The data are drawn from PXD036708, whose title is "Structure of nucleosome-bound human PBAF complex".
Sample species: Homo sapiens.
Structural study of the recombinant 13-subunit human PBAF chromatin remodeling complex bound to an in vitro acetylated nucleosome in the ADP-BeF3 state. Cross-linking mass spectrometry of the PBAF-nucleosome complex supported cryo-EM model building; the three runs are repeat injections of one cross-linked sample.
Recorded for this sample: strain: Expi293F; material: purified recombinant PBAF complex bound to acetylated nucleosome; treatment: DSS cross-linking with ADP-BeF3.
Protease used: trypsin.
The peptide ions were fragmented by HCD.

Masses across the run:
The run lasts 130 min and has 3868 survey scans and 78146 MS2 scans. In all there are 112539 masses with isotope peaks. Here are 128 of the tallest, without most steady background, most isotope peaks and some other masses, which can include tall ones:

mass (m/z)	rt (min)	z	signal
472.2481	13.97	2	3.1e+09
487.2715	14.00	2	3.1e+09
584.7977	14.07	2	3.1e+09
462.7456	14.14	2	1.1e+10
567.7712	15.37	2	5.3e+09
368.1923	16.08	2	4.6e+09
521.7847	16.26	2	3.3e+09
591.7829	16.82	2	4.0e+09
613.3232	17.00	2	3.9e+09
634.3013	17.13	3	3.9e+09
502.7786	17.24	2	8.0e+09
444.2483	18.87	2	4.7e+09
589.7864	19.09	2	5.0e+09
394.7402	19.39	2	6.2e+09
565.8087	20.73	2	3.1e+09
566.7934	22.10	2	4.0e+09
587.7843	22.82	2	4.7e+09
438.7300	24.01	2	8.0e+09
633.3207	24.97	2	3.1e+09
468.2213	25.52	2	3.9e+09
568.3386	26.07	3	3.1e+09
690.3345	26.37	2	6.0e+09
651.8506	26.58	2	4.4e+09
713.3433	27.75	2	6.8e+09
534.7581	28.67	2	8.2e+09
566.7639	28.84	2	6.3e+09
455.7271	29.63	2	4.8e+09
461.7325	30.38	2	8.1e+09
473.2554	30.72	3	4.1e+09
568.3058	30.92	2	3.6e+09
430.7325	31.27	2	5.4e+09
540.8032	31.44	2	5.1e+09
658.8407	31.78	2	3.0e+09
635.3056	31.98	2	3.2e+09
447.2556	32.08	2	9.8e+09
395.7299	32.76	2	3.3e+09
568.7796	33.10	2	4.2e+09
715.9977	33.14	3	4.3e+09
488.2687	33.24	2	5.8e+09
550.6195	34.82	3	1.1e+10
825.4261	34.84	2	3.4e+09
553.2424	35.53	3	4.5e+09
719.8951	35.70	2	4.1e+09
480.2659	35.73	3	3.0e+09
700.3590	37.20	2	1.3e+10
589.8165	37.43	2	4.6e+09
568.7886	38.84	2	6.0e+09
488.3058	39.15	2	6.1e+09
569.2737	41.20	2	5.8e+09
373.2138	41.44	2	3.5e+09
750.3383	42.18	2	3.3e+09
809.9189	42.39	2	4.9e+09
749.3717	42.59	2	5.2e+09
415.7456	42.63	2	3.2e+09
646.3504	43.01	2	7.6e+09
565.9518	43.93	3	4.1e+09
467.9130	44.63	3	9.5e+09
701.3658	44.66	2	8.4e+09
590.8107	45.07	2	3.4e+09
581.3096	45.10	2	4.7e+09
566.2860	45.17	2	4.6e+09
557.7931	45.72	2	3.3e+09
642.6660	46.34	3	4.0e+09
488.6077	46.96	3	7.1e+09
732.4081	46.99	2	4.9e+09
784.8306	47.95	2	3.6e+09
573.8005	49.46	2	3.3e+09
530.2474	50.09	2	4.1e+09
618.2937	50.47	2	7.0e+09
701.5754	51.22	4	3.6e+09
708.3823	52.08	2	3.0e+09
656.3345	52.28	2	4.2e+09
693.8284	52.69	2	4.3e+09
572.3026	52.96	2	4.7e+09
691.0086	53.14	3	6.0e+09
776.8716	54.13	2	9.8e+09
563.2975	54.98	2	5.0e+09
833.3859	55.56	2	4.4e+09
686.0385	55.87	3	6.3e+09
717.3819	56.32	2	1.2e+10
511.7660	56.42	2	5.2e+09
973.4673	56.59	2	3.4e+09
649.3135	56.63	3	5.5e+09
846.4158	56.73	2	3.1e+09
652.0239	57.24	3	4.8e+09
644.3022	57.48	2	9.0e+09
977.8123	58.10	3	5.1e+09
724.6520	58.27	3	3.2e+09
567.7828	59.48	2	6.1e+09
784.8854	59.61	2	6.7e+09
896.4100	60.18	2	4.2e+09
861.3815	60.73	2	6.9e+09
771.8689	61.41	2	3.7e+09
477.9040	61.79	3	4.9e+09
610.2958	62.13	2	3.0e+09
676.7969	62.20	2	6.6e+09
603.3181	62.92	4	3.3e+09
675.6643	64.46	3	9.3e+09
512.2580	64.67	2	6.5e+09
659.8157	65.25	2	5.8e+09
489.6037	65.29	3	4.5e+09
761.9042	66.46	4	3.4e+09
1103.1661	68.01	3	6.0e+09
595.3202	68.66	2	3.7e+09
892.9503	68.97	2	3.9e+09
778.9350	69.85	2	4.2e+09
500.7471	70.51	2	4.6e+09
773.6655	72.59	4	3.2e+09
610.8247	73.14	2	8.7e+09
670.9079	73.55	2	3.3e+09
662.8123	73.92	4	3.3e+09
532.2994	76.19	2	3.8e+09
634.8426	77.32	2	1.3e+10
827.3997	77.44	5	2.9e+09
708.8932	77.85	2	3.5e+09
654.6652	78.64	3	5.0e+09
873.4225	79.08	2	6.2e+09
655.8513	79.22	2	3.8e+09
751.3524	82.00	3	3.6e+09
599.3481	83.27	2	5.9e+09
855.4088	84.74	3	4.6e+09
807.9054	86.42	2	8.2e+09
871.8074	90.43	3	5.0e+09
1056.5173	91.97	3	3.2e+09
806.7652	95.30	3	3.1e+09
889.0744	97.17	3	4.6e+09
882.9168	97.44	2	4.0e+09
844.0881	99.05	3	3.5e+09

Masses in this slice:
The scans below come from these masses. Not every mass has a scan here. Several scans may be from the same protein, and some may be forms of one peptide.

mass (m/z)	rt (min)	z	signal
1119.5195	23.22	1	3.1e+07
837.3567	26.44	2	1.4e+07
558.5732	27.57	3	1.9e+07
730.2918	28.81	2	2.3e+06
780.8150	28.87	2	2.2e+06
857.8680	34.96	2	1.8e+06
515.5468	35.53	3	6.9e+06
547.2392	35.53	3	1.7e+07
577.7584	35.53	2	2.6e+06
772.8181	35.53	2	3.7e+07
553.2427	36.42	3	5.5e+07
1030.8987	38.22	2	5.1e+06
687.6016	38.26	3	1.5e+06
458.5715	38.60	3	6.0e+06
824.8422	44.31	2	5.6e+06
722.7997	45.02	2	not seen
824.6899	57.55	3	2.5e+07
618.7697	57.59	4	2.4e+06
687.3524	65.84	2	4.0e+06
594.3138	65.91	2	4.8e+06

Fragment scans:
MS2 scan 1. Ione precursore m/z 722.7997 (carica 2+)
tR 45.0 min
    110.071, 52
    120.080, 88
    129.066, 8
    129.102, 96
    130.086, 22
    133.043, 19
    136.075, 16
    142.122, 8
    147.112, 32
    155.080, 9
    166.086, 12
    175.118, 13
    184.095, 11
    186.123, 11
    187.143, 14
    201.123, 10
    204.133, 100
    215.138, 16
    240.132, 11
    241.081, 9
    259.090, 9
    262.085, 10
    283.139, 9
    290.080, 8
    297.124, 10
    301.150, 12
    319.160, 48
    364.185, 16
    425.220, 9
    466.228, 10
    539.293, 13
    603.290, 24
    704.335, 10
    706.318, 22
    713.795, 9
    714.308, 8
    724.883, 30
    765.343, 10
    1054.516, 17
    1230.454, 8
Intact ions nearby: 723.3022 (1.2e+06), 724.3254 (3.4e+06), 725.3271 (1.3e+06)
Assignment: LTC[Carbamidomethyl]EEEEEKMF
Posterior probability: 65%
Not ruled out: something unlisted (35%)
Fragment annotation:
ion	m/z
imm. F	120.080
imm. C(cam)	133.043
y1	166.086
a2	187.143
b2	215.138
y2	297.124
y3	425.220
prec-H2O++	713.795
y9	1230.454

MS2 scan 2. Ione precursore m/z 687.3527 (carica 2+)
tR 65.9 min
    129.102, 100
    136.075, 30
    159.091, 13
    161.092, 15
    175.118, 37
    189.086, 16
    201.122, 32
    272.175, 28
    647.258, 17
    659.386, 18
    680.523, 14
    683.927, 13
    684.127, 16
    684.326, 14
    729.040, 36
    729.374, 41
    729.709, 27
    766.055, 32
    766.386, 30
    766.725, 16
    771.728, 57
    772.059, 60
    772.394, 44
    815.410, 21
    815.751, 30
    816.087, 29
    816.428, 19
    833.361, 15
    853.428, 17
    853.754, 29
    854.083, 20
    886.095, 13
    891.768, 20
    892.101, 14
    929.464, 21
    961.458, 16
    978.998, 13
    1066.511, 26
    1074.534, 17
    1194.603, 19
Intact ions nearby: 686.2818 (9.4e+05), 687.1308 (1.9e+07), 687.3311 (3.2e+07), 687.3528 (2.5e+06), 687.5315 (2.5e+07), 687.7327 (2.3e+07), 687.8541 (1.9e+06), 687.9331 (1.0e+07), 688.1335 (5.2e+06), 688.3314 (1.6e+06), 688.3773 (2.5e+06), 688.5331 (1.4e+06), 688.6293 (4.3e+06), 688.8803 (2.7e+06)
Assignment: WIIKDDAEVER
Posterior probability: 80%
Not ruled out: something unlisted (20%)
Fragment annotation:
ion	m/z
imm. W	159.091
y1	175.118
a2	272.175
y7	833.361
y8	961.458
y9	1074.534

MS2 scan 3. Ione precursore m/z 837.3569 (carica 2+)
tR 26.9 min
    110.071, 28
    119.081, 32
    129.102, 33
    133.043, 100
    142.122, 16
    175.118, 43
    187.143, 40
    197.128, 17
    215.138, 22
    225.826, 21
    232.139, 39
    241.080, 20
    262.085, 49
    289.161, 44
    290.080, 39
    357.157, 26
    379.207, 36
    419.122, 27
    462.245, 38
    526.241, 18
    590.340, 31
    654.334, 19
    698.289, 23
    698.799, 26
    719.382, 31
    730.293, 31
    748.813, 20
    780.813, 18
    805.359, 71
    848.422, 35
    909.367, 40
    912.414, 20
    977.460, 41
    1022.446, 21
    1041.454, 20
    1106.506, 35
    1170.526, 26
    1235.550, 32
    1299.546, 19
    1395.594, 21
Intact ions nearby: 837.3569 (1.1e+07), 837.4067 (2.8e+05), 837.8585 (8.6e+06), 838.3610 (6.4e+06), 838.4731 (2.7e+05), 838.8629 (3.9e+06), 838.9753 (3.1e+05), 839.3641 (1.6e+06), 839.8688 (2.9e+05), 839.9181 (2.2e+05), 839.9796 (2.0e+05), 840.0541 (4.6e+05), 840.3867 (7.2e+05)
Assignment: LTC[Carbamidomethyl]EEEEEKM[Oxidation]FGR
Posterior probability: 99%
Fragment annotation:
ion	m/z
imm. C(cam)	133.043
y1	175.118
a2	187.143
b2-H2O	197.128
b2	215.138
y2	232.139
b3-H2O	357.157
y3	379.207
C[Carbamidomethyl]EE internal	419.122
y4-CH4SO	462.245
y4	526.241
y5-CH4SO	590.340
y5	654.334
y11-CH4SO++	698.289
y6-CH4SO	719.382
y11++	730.293
y12-CH4SO++	748.813
y12++	780.813
prec-CH4SO++	805.359
y7-CH4SO	848.422
y7	912.414
y8-CH4SO	977.460
y8	1041.454
y9-CH4SO	1106.506
y10-CH4SO	1235.550
y10	1299.546

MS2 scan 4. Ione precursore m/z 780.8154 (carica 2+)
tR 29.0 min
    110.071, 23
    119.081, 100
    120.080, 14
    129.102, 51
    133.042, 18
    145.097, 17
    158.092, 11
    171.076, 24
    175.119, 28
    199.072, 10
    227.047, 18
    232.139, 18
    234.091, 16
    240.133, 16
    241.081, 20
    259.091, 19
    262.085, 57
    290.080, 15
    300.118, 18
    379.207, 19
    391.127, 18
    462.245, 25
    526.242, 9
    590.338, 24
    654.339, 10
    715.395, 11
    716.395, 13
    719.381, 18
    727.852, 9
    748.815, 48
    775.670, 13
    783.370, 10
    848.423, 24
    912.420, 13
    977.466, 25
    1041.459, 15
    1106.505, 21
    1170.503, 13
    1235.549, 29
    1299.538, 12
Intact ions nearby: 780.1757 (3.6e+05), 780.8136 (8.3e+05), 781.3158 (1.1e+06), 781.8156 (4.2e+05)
Against scan 3, the neutral mass is about 113.08 Da lighter. The peaks in common include scan 3's y1, y2, y3, y4, y5, y7, y8 and y10.
Assignment: TC[Carbamidomethyl]EEEEEKM[Oxidation]FGR
Posterior probability: 99%
Fragment annotation:
ion	m/z
imm. F	120.080
imm. C(cam)	133.042
y1-NH3	158.092
y1	175.119
y2	232.139
a2	234.091
b2	262.085
y3	379.207
b3	391.127
y4-CH4SO	462.245
y4	526.242
y5-CH4SO	590.338
y5	654.339
y6-CH4SO	719.381
prec-CH4SO++	748.815
y6	783.370
y7-CH4SO	848.423
y7	912.420
y8-CH4SO	977.466
y8	1041.459
y9-CH4SO	1106.505
y9	1170.503
y10-CH4SO	1235.549
y10	1299.538

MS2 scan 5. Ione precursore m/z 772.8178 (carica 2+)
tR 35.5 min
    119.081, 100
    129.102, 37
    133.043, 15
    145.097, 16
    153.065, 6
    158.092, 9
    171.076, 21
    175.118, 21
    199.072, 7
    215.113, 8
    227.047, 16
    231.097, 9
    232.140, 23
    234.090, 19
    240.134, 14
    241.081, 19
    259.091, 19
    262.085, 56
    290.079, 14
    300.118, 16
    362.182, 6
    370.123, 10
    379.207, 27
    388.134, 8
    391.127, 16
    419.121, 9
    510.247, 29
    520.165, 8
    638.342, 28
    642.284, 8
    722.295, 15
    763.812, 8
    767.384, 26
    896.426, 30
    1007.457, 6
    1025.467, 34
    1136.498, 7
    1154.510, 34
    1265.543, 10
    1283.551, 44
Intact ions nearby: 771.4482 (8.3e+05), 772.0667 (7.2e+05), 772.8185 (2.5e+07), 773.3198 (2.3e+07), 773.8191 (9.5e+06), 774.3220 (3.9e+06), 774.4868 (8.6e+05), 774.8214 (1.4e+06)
Compared with scan 4, the neutral mass is about 16.00 Da lighter. Recurring here: that scan's b2, b3, y1, y2 and y3. Shifted by that mass: that scan's y4 to 510.247, y5 to 638.342, y6 to 767.384, y7 to 896.426, y8 to 1025.467.
Assignment: TC[Carbamidomethyl]EEEEEKMFGR
Posterior probability: 99%
Fragment annotation:
ion	m/z
imm. C(cam)	133.043
y1-NH3	158.092
y1	175.118
y2-NH3	215.113
EE-CO internal	231.097
y2	232.140
a2	234.090
EE-H2O internal	241.081
EE internal	259.091
b2	262.085
C[Carbamidomethyl]E internal	290.079
y3-NH3	362.182
EEE-H2O internal	370.123
y3	379.207
EEE internal	388.134
b3	391.127
C[Carbamidomethyl]EE internal	419.121
y4	510.247
b4	520.165
y5	638.342
y10++	642.284
y11++	722.295
prec-H2O++	763.812
y6	767.384
y7	896.426
y8-H2O	1007.457
y8	1025.467
y9-H2O	1136.498
y9	1154.510
y10-H2O	1265.543
y10	1283.551

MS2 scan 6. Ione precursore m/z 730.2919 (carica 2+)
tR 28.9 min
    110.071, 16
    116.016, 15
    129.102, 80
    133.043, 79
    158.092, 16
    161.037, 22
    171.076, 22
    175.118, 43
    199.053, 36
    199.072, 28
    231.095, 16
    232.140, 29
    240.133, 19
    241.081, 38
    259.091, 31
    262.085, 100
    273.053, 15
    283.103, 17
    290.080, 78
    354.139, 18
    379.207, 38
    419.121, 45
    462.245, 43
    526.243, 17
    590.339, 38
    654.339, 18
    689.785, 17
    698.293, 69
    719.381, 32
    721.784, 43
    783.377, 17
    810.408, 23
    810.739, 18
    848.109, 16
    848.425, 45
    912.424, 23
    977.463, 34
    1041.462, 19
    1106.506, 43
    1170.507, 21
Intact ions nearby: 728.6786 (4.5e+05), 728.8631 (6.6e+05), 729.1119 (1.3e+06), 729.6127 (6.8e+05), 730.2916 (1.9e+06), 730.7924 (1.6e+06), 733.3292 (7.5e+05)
Against scan 4, the neutral mass is about 101.05 Da lighter. Shared peaks include scan 4's y2, y3, y4, y5, y6, y7, y8 and y9. Shifted by that mass: scan 4's b3 to 290.080 (b2 here).
Assignment: C[Carbamidomethyl]EEEEEKM[Oxidation]FGR
Posterior probability: 99%
Fragment annotation:
ion	m/z
a1	133.043
y1-NH3	158.092
y1	175.118
EE-CO internal	231.095
y2	232.140
EE-H2O internal	241.081
EE internal	259.091
a2	262.085
b2	290.080
y3	379.207
b3	419.121
y4-CH4SO	462.245
y4	526.243
y5-CH4SO	590.339
y5	654.339
prec-CH4SO++	698.293
y6-CH4SO	719.381
prec-NH3++	721.784
y6	783.377
y7-CH4SO	848.425
y7	912.424
y8-CH4SO	977.463
y8	1041.462
y9-CH4SO	1106.506
y9	1170.507

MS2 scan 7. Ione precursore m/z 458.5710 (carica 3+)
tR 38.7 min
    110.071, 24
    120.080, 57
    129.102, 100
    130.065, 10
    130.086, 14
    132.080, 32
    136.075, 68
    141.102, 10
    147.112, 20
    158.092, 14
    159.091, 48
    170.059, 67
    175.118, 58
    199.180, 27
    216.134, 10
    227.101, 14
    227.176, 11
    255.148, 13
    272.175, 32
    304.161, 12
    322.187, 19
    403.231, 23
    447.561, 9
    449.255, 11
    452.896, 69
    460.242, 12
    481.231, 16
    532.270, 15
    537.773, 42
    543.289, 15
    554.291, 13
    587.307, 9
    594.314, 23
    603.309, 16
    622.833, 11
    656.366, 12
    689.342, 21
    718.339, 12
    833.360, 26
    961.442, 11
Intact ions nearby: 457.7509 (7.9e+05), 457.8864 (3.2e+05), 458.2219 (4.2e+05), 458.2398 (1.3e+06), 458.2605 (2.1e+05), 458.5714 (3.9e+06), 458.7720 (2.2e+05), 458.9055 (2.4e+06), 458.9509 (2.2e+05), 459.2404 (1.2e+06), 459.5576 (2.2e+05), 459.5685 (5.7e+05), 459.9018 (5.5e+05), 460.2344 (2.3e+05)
Assignment: WIIKDDAEVER
Posterior probability: 99%
Fragment annotation:
ion	m/z
y1-NH3	158.092
imm. W	159.091
y1	175.118
II-CO internal	199.180
II internal	227.176
a2	272.175
y2	304.161
y3	403.231
prec-NH3+++	452.896
y8++	481.231
y4	532.270
y9++	537.773
y10++	594.314
y5	603.309
b5	656.366
y6	718.339
y7	833.360

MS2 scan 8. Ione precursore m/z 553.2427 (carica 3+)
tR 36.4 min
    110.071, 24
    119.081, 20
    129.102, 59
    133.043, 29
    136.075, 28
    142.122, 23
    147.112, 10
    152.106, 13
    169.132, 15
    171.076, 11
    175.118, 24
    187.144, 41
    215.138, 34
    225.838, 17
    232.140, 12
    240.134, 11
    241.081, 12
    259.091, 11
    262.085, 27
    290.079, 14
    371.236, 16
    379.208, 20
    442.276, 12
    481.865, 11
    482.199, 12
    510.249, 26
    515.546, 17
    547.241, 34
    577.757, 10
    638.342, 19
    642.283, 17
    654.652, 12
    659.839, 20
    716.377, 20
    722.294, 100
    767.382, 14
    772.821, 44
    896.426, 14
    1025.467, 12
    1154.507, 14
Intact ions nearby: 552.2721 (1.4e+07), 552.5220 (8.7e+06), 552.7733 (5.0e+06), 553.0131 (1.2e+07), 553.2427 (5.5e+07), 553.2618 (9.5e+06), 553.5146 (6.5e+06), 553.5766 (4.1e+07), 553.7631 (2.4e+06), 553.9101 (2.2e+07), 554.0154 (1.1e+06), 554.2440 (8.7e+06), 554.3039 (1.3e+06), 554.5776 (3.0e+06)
Relative to scan 3, this peptide measures about 15.99 Da lighter. The peaks in common include that scan's b2, y1, y2 and y3. Shifted by that mass, divided by the ion's charge: scan 3's y4 to 510.249, y5 to 638.342, y7 to 896.426, y8 to 1025.467, y11++ to 722.294.
Assignment: LTC[Carbamidomethyl]EEEEEKMFGR
Posterior probability: 99%
Fragment annotation:
ion	m/z
imm. C(cam)	133.043
y1	175.118
a2	187.144
b2	215.138
y2	232.140
EE-H2O internal	241.081
EE internal	259.091
TC[Carbamidomethyl] internal	262.085
C[Carbamidomethyl]E internal	290.079
y3	379.208
y11+++	481.865
y11+++ iso1	482.199
y4	510.249
y12+++	515.546
prec-H2O+++	547.241
y9++	577.757
y5	638.342
y10++	642.283
y11++	722.294
y6	767.382
y12++	772.821
y7	896.426
y8	1025.467
y9	1154.507

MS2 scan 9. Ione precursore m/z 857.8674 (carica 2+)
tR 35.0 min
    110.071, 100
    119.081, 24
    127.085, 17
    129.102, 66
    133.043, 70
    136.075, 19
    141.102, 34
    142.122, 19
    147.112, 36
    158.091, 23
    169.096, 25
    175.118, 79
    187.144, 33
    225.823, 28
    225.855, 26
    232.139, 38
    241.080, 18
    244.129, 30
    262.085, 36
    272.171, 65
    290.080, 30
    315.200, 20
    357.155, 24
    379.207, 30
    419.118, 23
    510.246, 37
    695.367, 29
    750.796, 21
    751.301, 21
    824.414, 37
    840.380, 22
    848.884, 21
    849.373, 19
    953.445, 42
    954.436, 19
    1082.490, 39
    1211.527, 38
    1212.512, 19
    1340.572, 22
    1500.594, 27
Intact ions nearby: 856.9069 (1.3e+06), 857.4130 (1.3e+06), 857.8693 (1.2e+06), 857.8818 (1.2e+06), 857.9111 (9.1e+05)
Relative to scan 8, this peptide measures about 57.01 Da heavier. Shared peaks include scan 8's y1, y2, y3 and y4. Shifted by that mass: scan 8's y5 to 695.367, y6 to 824.414, y7 to 953.445, y8 to 1082.490, y9 to 1211.527.
Assignment: LTC[Carbamidomethyl]EEEEEK[Carbamidomethyl]MFGR
Posterior probability: 75%
Not ruled out: something unlisted (25%)
Fragment annotation:
ion	m/z
imm. C(cam)	133.043
y1-NH3	158.091
y1	175.118
a2	187.144
y2	232.139
TC[Carbamidomethyl] internal	262.085
C[Carbamidomethyl]E internal	290.080
b3-H2O	357.155
y3	379.207
C[Carbamidomethyl]EE internal	419.118
y4	510.246
y5	695.367
y11++	750.796
y11++ iso1	751.301
y6	824.414
y7	953.445
y8	1082.490
y9	1211.527
y10	1340.572
y11	1500.594

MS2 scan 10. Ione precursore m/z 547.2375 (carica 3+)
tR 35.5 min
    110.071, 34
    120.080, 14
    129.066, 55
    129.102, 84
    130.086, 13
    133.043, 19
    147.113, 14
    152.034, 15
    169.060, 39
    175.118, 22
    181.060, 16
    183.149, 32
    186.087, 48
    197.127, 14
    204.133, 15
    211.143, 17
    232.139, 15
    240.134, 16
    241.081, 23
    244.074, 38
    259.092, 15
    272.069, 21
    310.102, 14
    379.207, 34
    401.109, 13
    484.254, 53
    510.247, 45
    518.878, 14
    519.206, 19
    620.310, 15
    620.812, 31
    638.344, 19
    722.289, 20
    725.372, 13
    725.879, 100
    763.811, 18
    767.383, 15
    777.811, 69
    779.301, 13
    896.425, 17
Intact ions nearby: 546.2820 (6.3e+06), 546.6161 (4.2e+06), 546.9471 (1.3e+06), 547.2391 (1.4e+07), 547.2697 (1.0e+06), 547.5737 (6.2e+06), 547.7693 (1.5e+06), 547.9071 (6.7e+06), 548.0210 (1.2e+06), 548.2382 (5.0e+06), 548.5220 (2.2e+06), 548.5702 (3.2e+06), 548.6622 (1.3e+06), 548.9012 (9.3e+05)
Relative to scan 8, this peptide measures about 18.02 Da lighter. The peaks in common include scan 8's y1, y2, y3, y4, y5, y6, y7 and y11++. Shifted by that mass, divided by the ion's charge: scan 8's b2 to 197.127, y12++ to 763.811.
Assignment: LT[Dehydrated]C[Carbamidomethyl]EEEEEKMFGR
Posterior probability: 85%
Not ruled out: something unlisted (15%)
Fragment annotation:
ion	m/z
imm. F	120.080
imm. C(cam)	133.043
y1	175.118
b2	197.127
y2	232.139
y3	379.207
y4	510.247
y5	638.344
y11++	722.289
y12++	763.811
y6	767.383
y7	896.425

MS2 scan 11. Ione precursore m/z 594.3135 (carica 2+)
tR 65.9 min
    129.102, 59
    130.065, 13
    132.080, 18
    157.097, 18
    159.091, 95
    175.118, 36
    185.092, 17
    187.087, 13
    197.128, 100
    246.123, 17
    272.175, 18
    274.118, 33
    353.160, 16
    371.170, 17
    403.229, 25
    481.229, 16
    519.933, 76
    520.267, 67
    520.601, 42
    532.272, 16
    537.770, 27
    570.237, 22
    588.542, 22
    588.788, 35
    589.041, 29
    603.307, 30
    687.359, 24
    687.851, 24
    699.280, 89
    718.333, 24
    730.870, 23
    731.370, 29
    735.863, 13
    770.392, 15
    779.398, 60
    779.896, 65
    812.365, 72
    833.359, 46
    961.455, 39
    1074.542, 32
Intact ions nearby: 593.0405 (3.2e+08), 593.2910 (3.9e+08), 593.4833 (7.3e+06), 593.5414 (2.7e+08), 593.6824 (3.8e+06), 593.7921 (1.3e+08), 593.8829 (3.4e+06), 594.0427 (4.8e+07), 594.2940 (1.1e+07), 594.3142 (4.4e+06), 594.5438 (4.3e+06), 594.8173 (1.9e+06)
Relative to scan 7, the neutral mass is about 186.08 Da lighter. Recurring here: that scan's y1, y3, y4, y5, y6, y7, y8++ and y9++.
Assignment: IIKDDAEVER
Posterior probability: 99%
Fragment annotation:
ion	m/z
y1	175.118
y3	403.229
y8++	481.229
y4	532.272
y9++	537.770
y5	603.307
y6	718.333
y7	833.359
y8	961.455
y9	1074.542

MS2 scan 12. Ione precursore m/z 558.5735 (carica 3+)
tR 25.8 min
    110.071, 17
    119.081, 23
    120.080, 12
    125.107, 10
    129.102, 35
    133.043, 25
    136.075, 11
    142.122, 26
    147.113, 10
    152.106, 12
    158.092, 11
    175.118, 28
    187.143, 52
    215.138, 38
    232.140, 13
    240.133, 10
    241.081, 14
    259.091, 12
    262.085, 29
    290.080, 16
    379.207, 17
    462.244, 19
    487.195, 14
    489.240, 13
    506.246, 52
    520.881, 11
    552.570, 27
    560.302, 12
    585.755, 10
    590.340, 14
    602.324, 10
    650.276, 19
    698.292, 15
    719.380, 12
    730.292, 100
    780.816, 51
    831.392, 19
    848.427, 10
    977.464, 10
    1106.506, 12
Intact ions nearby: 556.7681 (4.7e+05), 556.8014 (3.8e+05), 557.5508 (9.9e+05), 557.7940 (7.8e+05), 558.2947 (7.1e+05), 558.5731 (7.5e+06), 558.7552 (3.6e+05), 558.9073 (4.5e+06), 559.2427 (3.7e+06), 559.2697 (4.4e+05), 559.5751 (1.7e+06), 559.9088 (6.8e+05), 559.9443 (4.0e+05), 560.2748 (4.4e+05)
Same neutral mass as scan 3, in a different charge state. The peaks in common include scan 3's b2, y1, y2, y3, y11++ and y12++.
Assignment: LTC[Carbamidomethyl]EEEEEKM[Oxidation]FGR
Posterior probability: 99%
Fragment annotation:
ion	m/z
imm. F	120.080
imm. C(cam)	133.043
y1-NH3	158.092
y1	175.118
a2	187.143
b2	215.138
y2	232.140
EE-H2O internal	241.081
EE internal	259.091
TC[Carbamidomethyl] internal	262.085
C[Carbamidomethyl]E internal	290.080
y3	379.207
y4-CH4SO	462.244
y11+++	487.195
y12+++	520.881
prec-H2O+++	552.570
y9++	585.755
y5-CH4SO	590.340
y10++	650.276
y11-CH4SO++	698.292
y6-CH4SO	719.380
y11++	730.292
y12++	780.816
y7-CH4SO	848.427
y8-CH4SO	977.464
y9-CH4SO	1106.506

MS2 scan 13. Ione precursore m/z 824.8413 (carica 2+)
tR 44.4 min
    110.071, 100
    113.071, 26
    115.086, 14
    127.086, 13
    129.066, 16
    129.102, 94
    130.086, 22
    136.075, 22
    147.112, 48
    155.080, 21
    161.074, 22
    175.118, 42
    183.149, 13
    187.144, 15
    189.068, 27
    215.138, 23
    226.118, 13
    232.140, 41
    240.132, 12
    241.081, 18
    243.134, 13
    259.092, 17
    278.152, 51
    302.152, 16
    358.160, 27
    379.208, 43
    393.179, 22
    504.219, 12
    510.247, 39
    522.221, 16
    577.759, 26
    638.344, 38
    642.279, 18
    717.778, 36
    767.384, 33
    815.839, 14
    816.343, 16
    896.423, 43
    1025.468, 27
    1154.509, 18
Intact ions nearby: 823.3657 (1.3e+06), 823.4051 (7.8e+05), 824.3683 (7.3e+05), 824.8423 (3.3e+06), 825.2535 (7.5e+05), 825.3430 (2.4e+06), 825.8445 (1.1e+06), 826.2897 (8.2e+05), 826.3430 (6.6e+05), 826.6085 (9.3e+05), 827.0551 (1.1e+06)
Compared with scan 8, the neutral mass is about 9.04 Da lighter. The peaks in common include that scan's y4, y5, y6, y7, y8, y9, y9++ and y10++. Moved by the same mass, divided by the ion's charge: scan 8's y11++ to 717.778.
Assignment: LTC[Trioxidation]EEEEEKMFGR
Posterior probability: 90%
Fragment annotation:
ion	m/z
y1	175.118
a2	187.144
b2	215.138
y2	232.140
EE-H2O internal	241.081
EE internal	259.092
y3	379.208
y4	510.247
y9++	577.759
y5	638.344
y10++	642.279
y11++	717.778
y6	767.384
prec-H2O++	815.839
prec-H2O++ iso1	816.343
y7	896.423
y8	1025.468
y9	1154.509

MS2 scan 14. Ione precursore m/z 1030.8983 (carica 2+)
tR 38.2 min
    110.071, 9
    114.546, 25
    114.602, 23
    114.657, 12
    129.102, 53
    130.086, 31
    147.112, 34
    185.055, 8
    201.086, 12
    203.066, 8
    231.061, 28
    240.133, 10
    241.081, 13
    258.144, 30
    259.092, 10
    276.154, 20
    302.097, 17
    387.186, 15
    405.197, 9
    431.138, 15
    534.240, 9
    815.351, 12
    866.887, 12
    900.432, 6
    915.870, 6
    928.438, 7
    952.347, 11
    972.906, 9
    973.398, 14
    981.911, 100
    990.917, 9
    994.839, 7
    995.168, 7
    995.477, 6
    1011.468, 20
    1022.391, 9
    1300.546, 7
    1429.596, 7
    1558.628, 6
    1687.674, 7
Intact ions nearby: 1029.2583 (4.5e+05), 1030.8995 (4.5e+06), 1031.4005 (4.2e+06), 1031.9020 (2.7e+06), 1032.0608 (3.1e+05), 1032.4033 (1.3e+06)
Assignment: DDAEVERLT[Phospho]C[Carbamidomethyl]EEEEEK
Posterior probability: 99%
Fragment annotation:
ion	m/z
y1-H2O	129.102
y1-NH3	130.086
y1	147.112
AE internal	201.086
a2	203.066
b2	231.061
EE-H2O internal	241.081
y2-H2O	258.144
EE internal	259.092
y2	276.154
b3	302.097
y3-H2O	387.186
y3	405.197
b4	431.138
y4	534.240
b7	815.351
y14-H3PO4++	866.887
y14++	915.870
b8	928.438
y7	952.347
prec-H3PO4++	981.911
b9-H3PO4	1011.468
prec-NH3++	1022.391
b11-H3PO4	1300.546
b12-H3PO4	1429.596
b13-H3PO4	1558.628
b14-H3PO4	1687.674

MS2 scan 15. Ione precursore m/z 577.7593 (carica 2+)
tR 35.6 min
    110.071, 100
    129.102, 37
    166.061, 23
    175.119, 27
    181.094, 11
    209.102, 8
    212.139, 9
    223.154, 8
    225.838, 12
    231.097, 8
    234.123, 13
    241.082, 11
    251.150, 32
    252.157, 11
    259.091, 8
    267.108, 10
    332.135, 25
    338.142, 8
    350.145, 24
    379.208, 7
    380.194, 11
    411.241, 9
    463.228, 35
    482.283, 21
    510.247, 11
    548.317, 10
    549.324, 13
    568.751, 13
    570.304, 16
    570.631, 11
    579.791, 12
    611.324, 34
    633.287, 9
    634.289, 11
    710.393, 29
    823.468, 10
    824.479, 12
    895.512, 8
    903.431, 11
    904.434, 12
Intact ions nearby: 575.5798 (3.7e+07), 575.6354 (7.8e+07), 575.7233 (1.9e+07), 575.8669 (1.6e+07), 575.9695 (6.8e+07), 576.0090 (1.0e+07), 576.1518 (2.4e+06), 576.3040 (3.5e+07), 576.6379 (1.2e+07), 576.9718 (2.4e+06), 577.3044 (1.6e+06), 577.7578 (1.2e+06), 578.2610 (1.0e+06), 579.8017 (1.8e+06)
Relative to scan 5, this peptide measures about 390.12 Da lighter. The two peak together, so the shorter may have broken off the longer in the ion source. Recurring here: that scan's y1, y3 and y4.
Assignment: EEEEKMFGR
Posterior probability: 75%
Not ruled out: something unlisted (25%)
Fragment annotation:
ion	m/z
y1	175.119
a2	231.097
b2-H2O	241.082
b2	259.091
y3	379.208
y4	510.247
prec-H2O++	568.751

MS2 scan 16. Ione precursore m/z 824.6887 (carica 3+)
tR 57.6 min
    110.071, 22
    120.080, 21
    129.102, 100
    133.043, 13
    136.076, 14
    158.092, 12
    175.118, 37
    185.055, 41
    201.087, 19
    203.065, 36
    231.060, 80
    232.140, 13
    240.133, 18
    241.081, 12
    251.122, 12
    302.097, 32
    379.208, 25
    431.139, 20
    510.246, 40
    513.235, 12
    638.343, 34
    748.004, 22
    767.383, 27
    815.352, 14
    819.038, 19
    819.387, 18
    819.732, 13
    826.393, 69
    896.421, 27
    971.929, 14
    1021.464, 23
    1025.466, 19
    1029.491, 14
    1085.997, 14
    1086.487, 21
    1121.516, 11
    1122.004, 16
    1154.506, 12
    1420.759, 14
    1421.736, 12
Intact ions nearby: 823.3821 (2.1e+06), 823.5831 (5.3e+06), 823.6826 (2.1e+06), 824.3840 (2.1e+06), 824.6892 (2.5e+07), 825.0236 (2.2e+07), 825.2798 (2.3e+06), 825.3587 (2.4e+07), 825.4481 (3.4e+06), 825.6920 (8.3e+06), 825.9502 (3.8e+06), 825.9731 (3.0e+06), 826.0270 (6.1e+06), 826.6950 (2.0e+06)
Against scan 8, the neutral mass is about 814.34 Da heavier. The peaks in common include that scan's y2, y3, y4, y5, y6, y7, y8 and y9. Moved by the same mass: that scan's b2 to 1029.491 (b9 here).
Assignment: DDAEVERLTC[Carbamidomethyl]EEEEEKMFGR
Posterior probability: 99%
Fragment annotation:
ion	m/z
imm. F	120.080
imm. C(cam)	133.043
y1-NH3	158.092
y1	175.118
AE internal	201.087
a2	203.065
b2	231.060
y2	232.140
b3	302.097
y3	379.208
b4	431.139
y4	510.246
y8++	513.235
y5	638.343
y18+++	748.004
y6	767.383
b7	815.352
y7	896.421
y15++	971.929
y16++	1021.464
y8	1025.466
b9	1029.491
y17++	1085.997
y18++	1121.516
y9	1154.506

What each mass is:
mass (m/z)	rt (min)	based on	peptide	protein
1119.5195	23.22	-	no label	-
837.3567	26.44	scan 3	LTC[Carbamidomethyl]EEEEEKM[Oxidation]FGR	SMARCA4
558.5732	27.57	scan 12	LTC[Carbamidomethyl]EEEEEKM[Oxidation]FGR	SMARCA4
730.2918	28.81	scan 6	C[Carbamidomethyl]EEEEEKM[Oxidation]FGR	SMARCA4
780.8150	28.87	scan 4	TC[Carbamidomethyl]EEEEEKM[Oxidation]FGR	SMARCA4
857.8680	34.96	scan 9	LTC[Carbamidomethyl]EEEEEK[Carbamidomethyl]MFGR (uncertain)	SMARCA4, if the peptide is right
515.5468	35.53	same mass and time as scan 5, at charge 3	TC[Carbamidomethyl]EEEEEKMFGR	SMARCA4
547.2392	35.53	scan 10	LT[Dehydrated]C[Carbamidomethyl]EEEEEKMFGR	SMARCA4
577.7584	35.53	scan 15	EEEEKMFGR (uncertain)	SMARCA4, if the peptide is right
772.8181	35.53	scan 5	TC[Carbamidomethyl]EEEEEKMFGR	SMARCA4
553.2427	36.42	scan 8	LTC[Carbamidomethyl]EEEEEKMFGR	SMARCA4
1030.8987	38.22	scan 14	DDAEVERLT[Phospho]C[Carbamidomethyl]EEEEEK	SMARCA4 (or a close relative)
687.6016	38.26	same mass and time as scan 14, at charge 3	DDAEVERLT[Phospho]C[Carbamidomethyl]EEEEEK	SMARCA4 (or a close relative)
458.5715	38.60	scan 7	WIIKDDAEVER	SMARCA4 (or a close relative)
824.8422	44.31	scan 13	LTC[Trioxidation]EEEEEKMFGR	SMARCA4
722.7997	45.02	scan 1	LTC[Carbamidomethyl]EEEEEKMF (uncertain)	SMARCA4, if the peptide is right
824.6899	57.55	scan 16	DDAEVERLTC[Carbamidomethyl]EEEEEKMFGR	SMARCA4
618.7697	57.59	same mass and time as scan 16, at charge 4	DDAEVERLTC[Carbamidomethyl]EEEEEKMFGR	SMARCA4
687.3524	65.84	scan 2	WIIKDDAEVER (uncertain)	SMARCA4 (or a close relative), if the peptide is right
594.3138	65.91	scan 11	IIKDDAEVER	SMARCA4 (or a close relative)

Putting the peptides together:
- Scans 3, 4, 5, 6, 7, 8, 10, 11, 12, 13, 14 and 16: 7 peptides of SWI/SNF-related matrix-associated actin-dependent regulator of chromatin subfamily A member 4 (SMARCA4, P51532). These scans cover residues 1346-1369 of its 1647 residues. 3 of the peptides could also come from a close relative. Scans 1, 2, 9 and 15 may belong here too.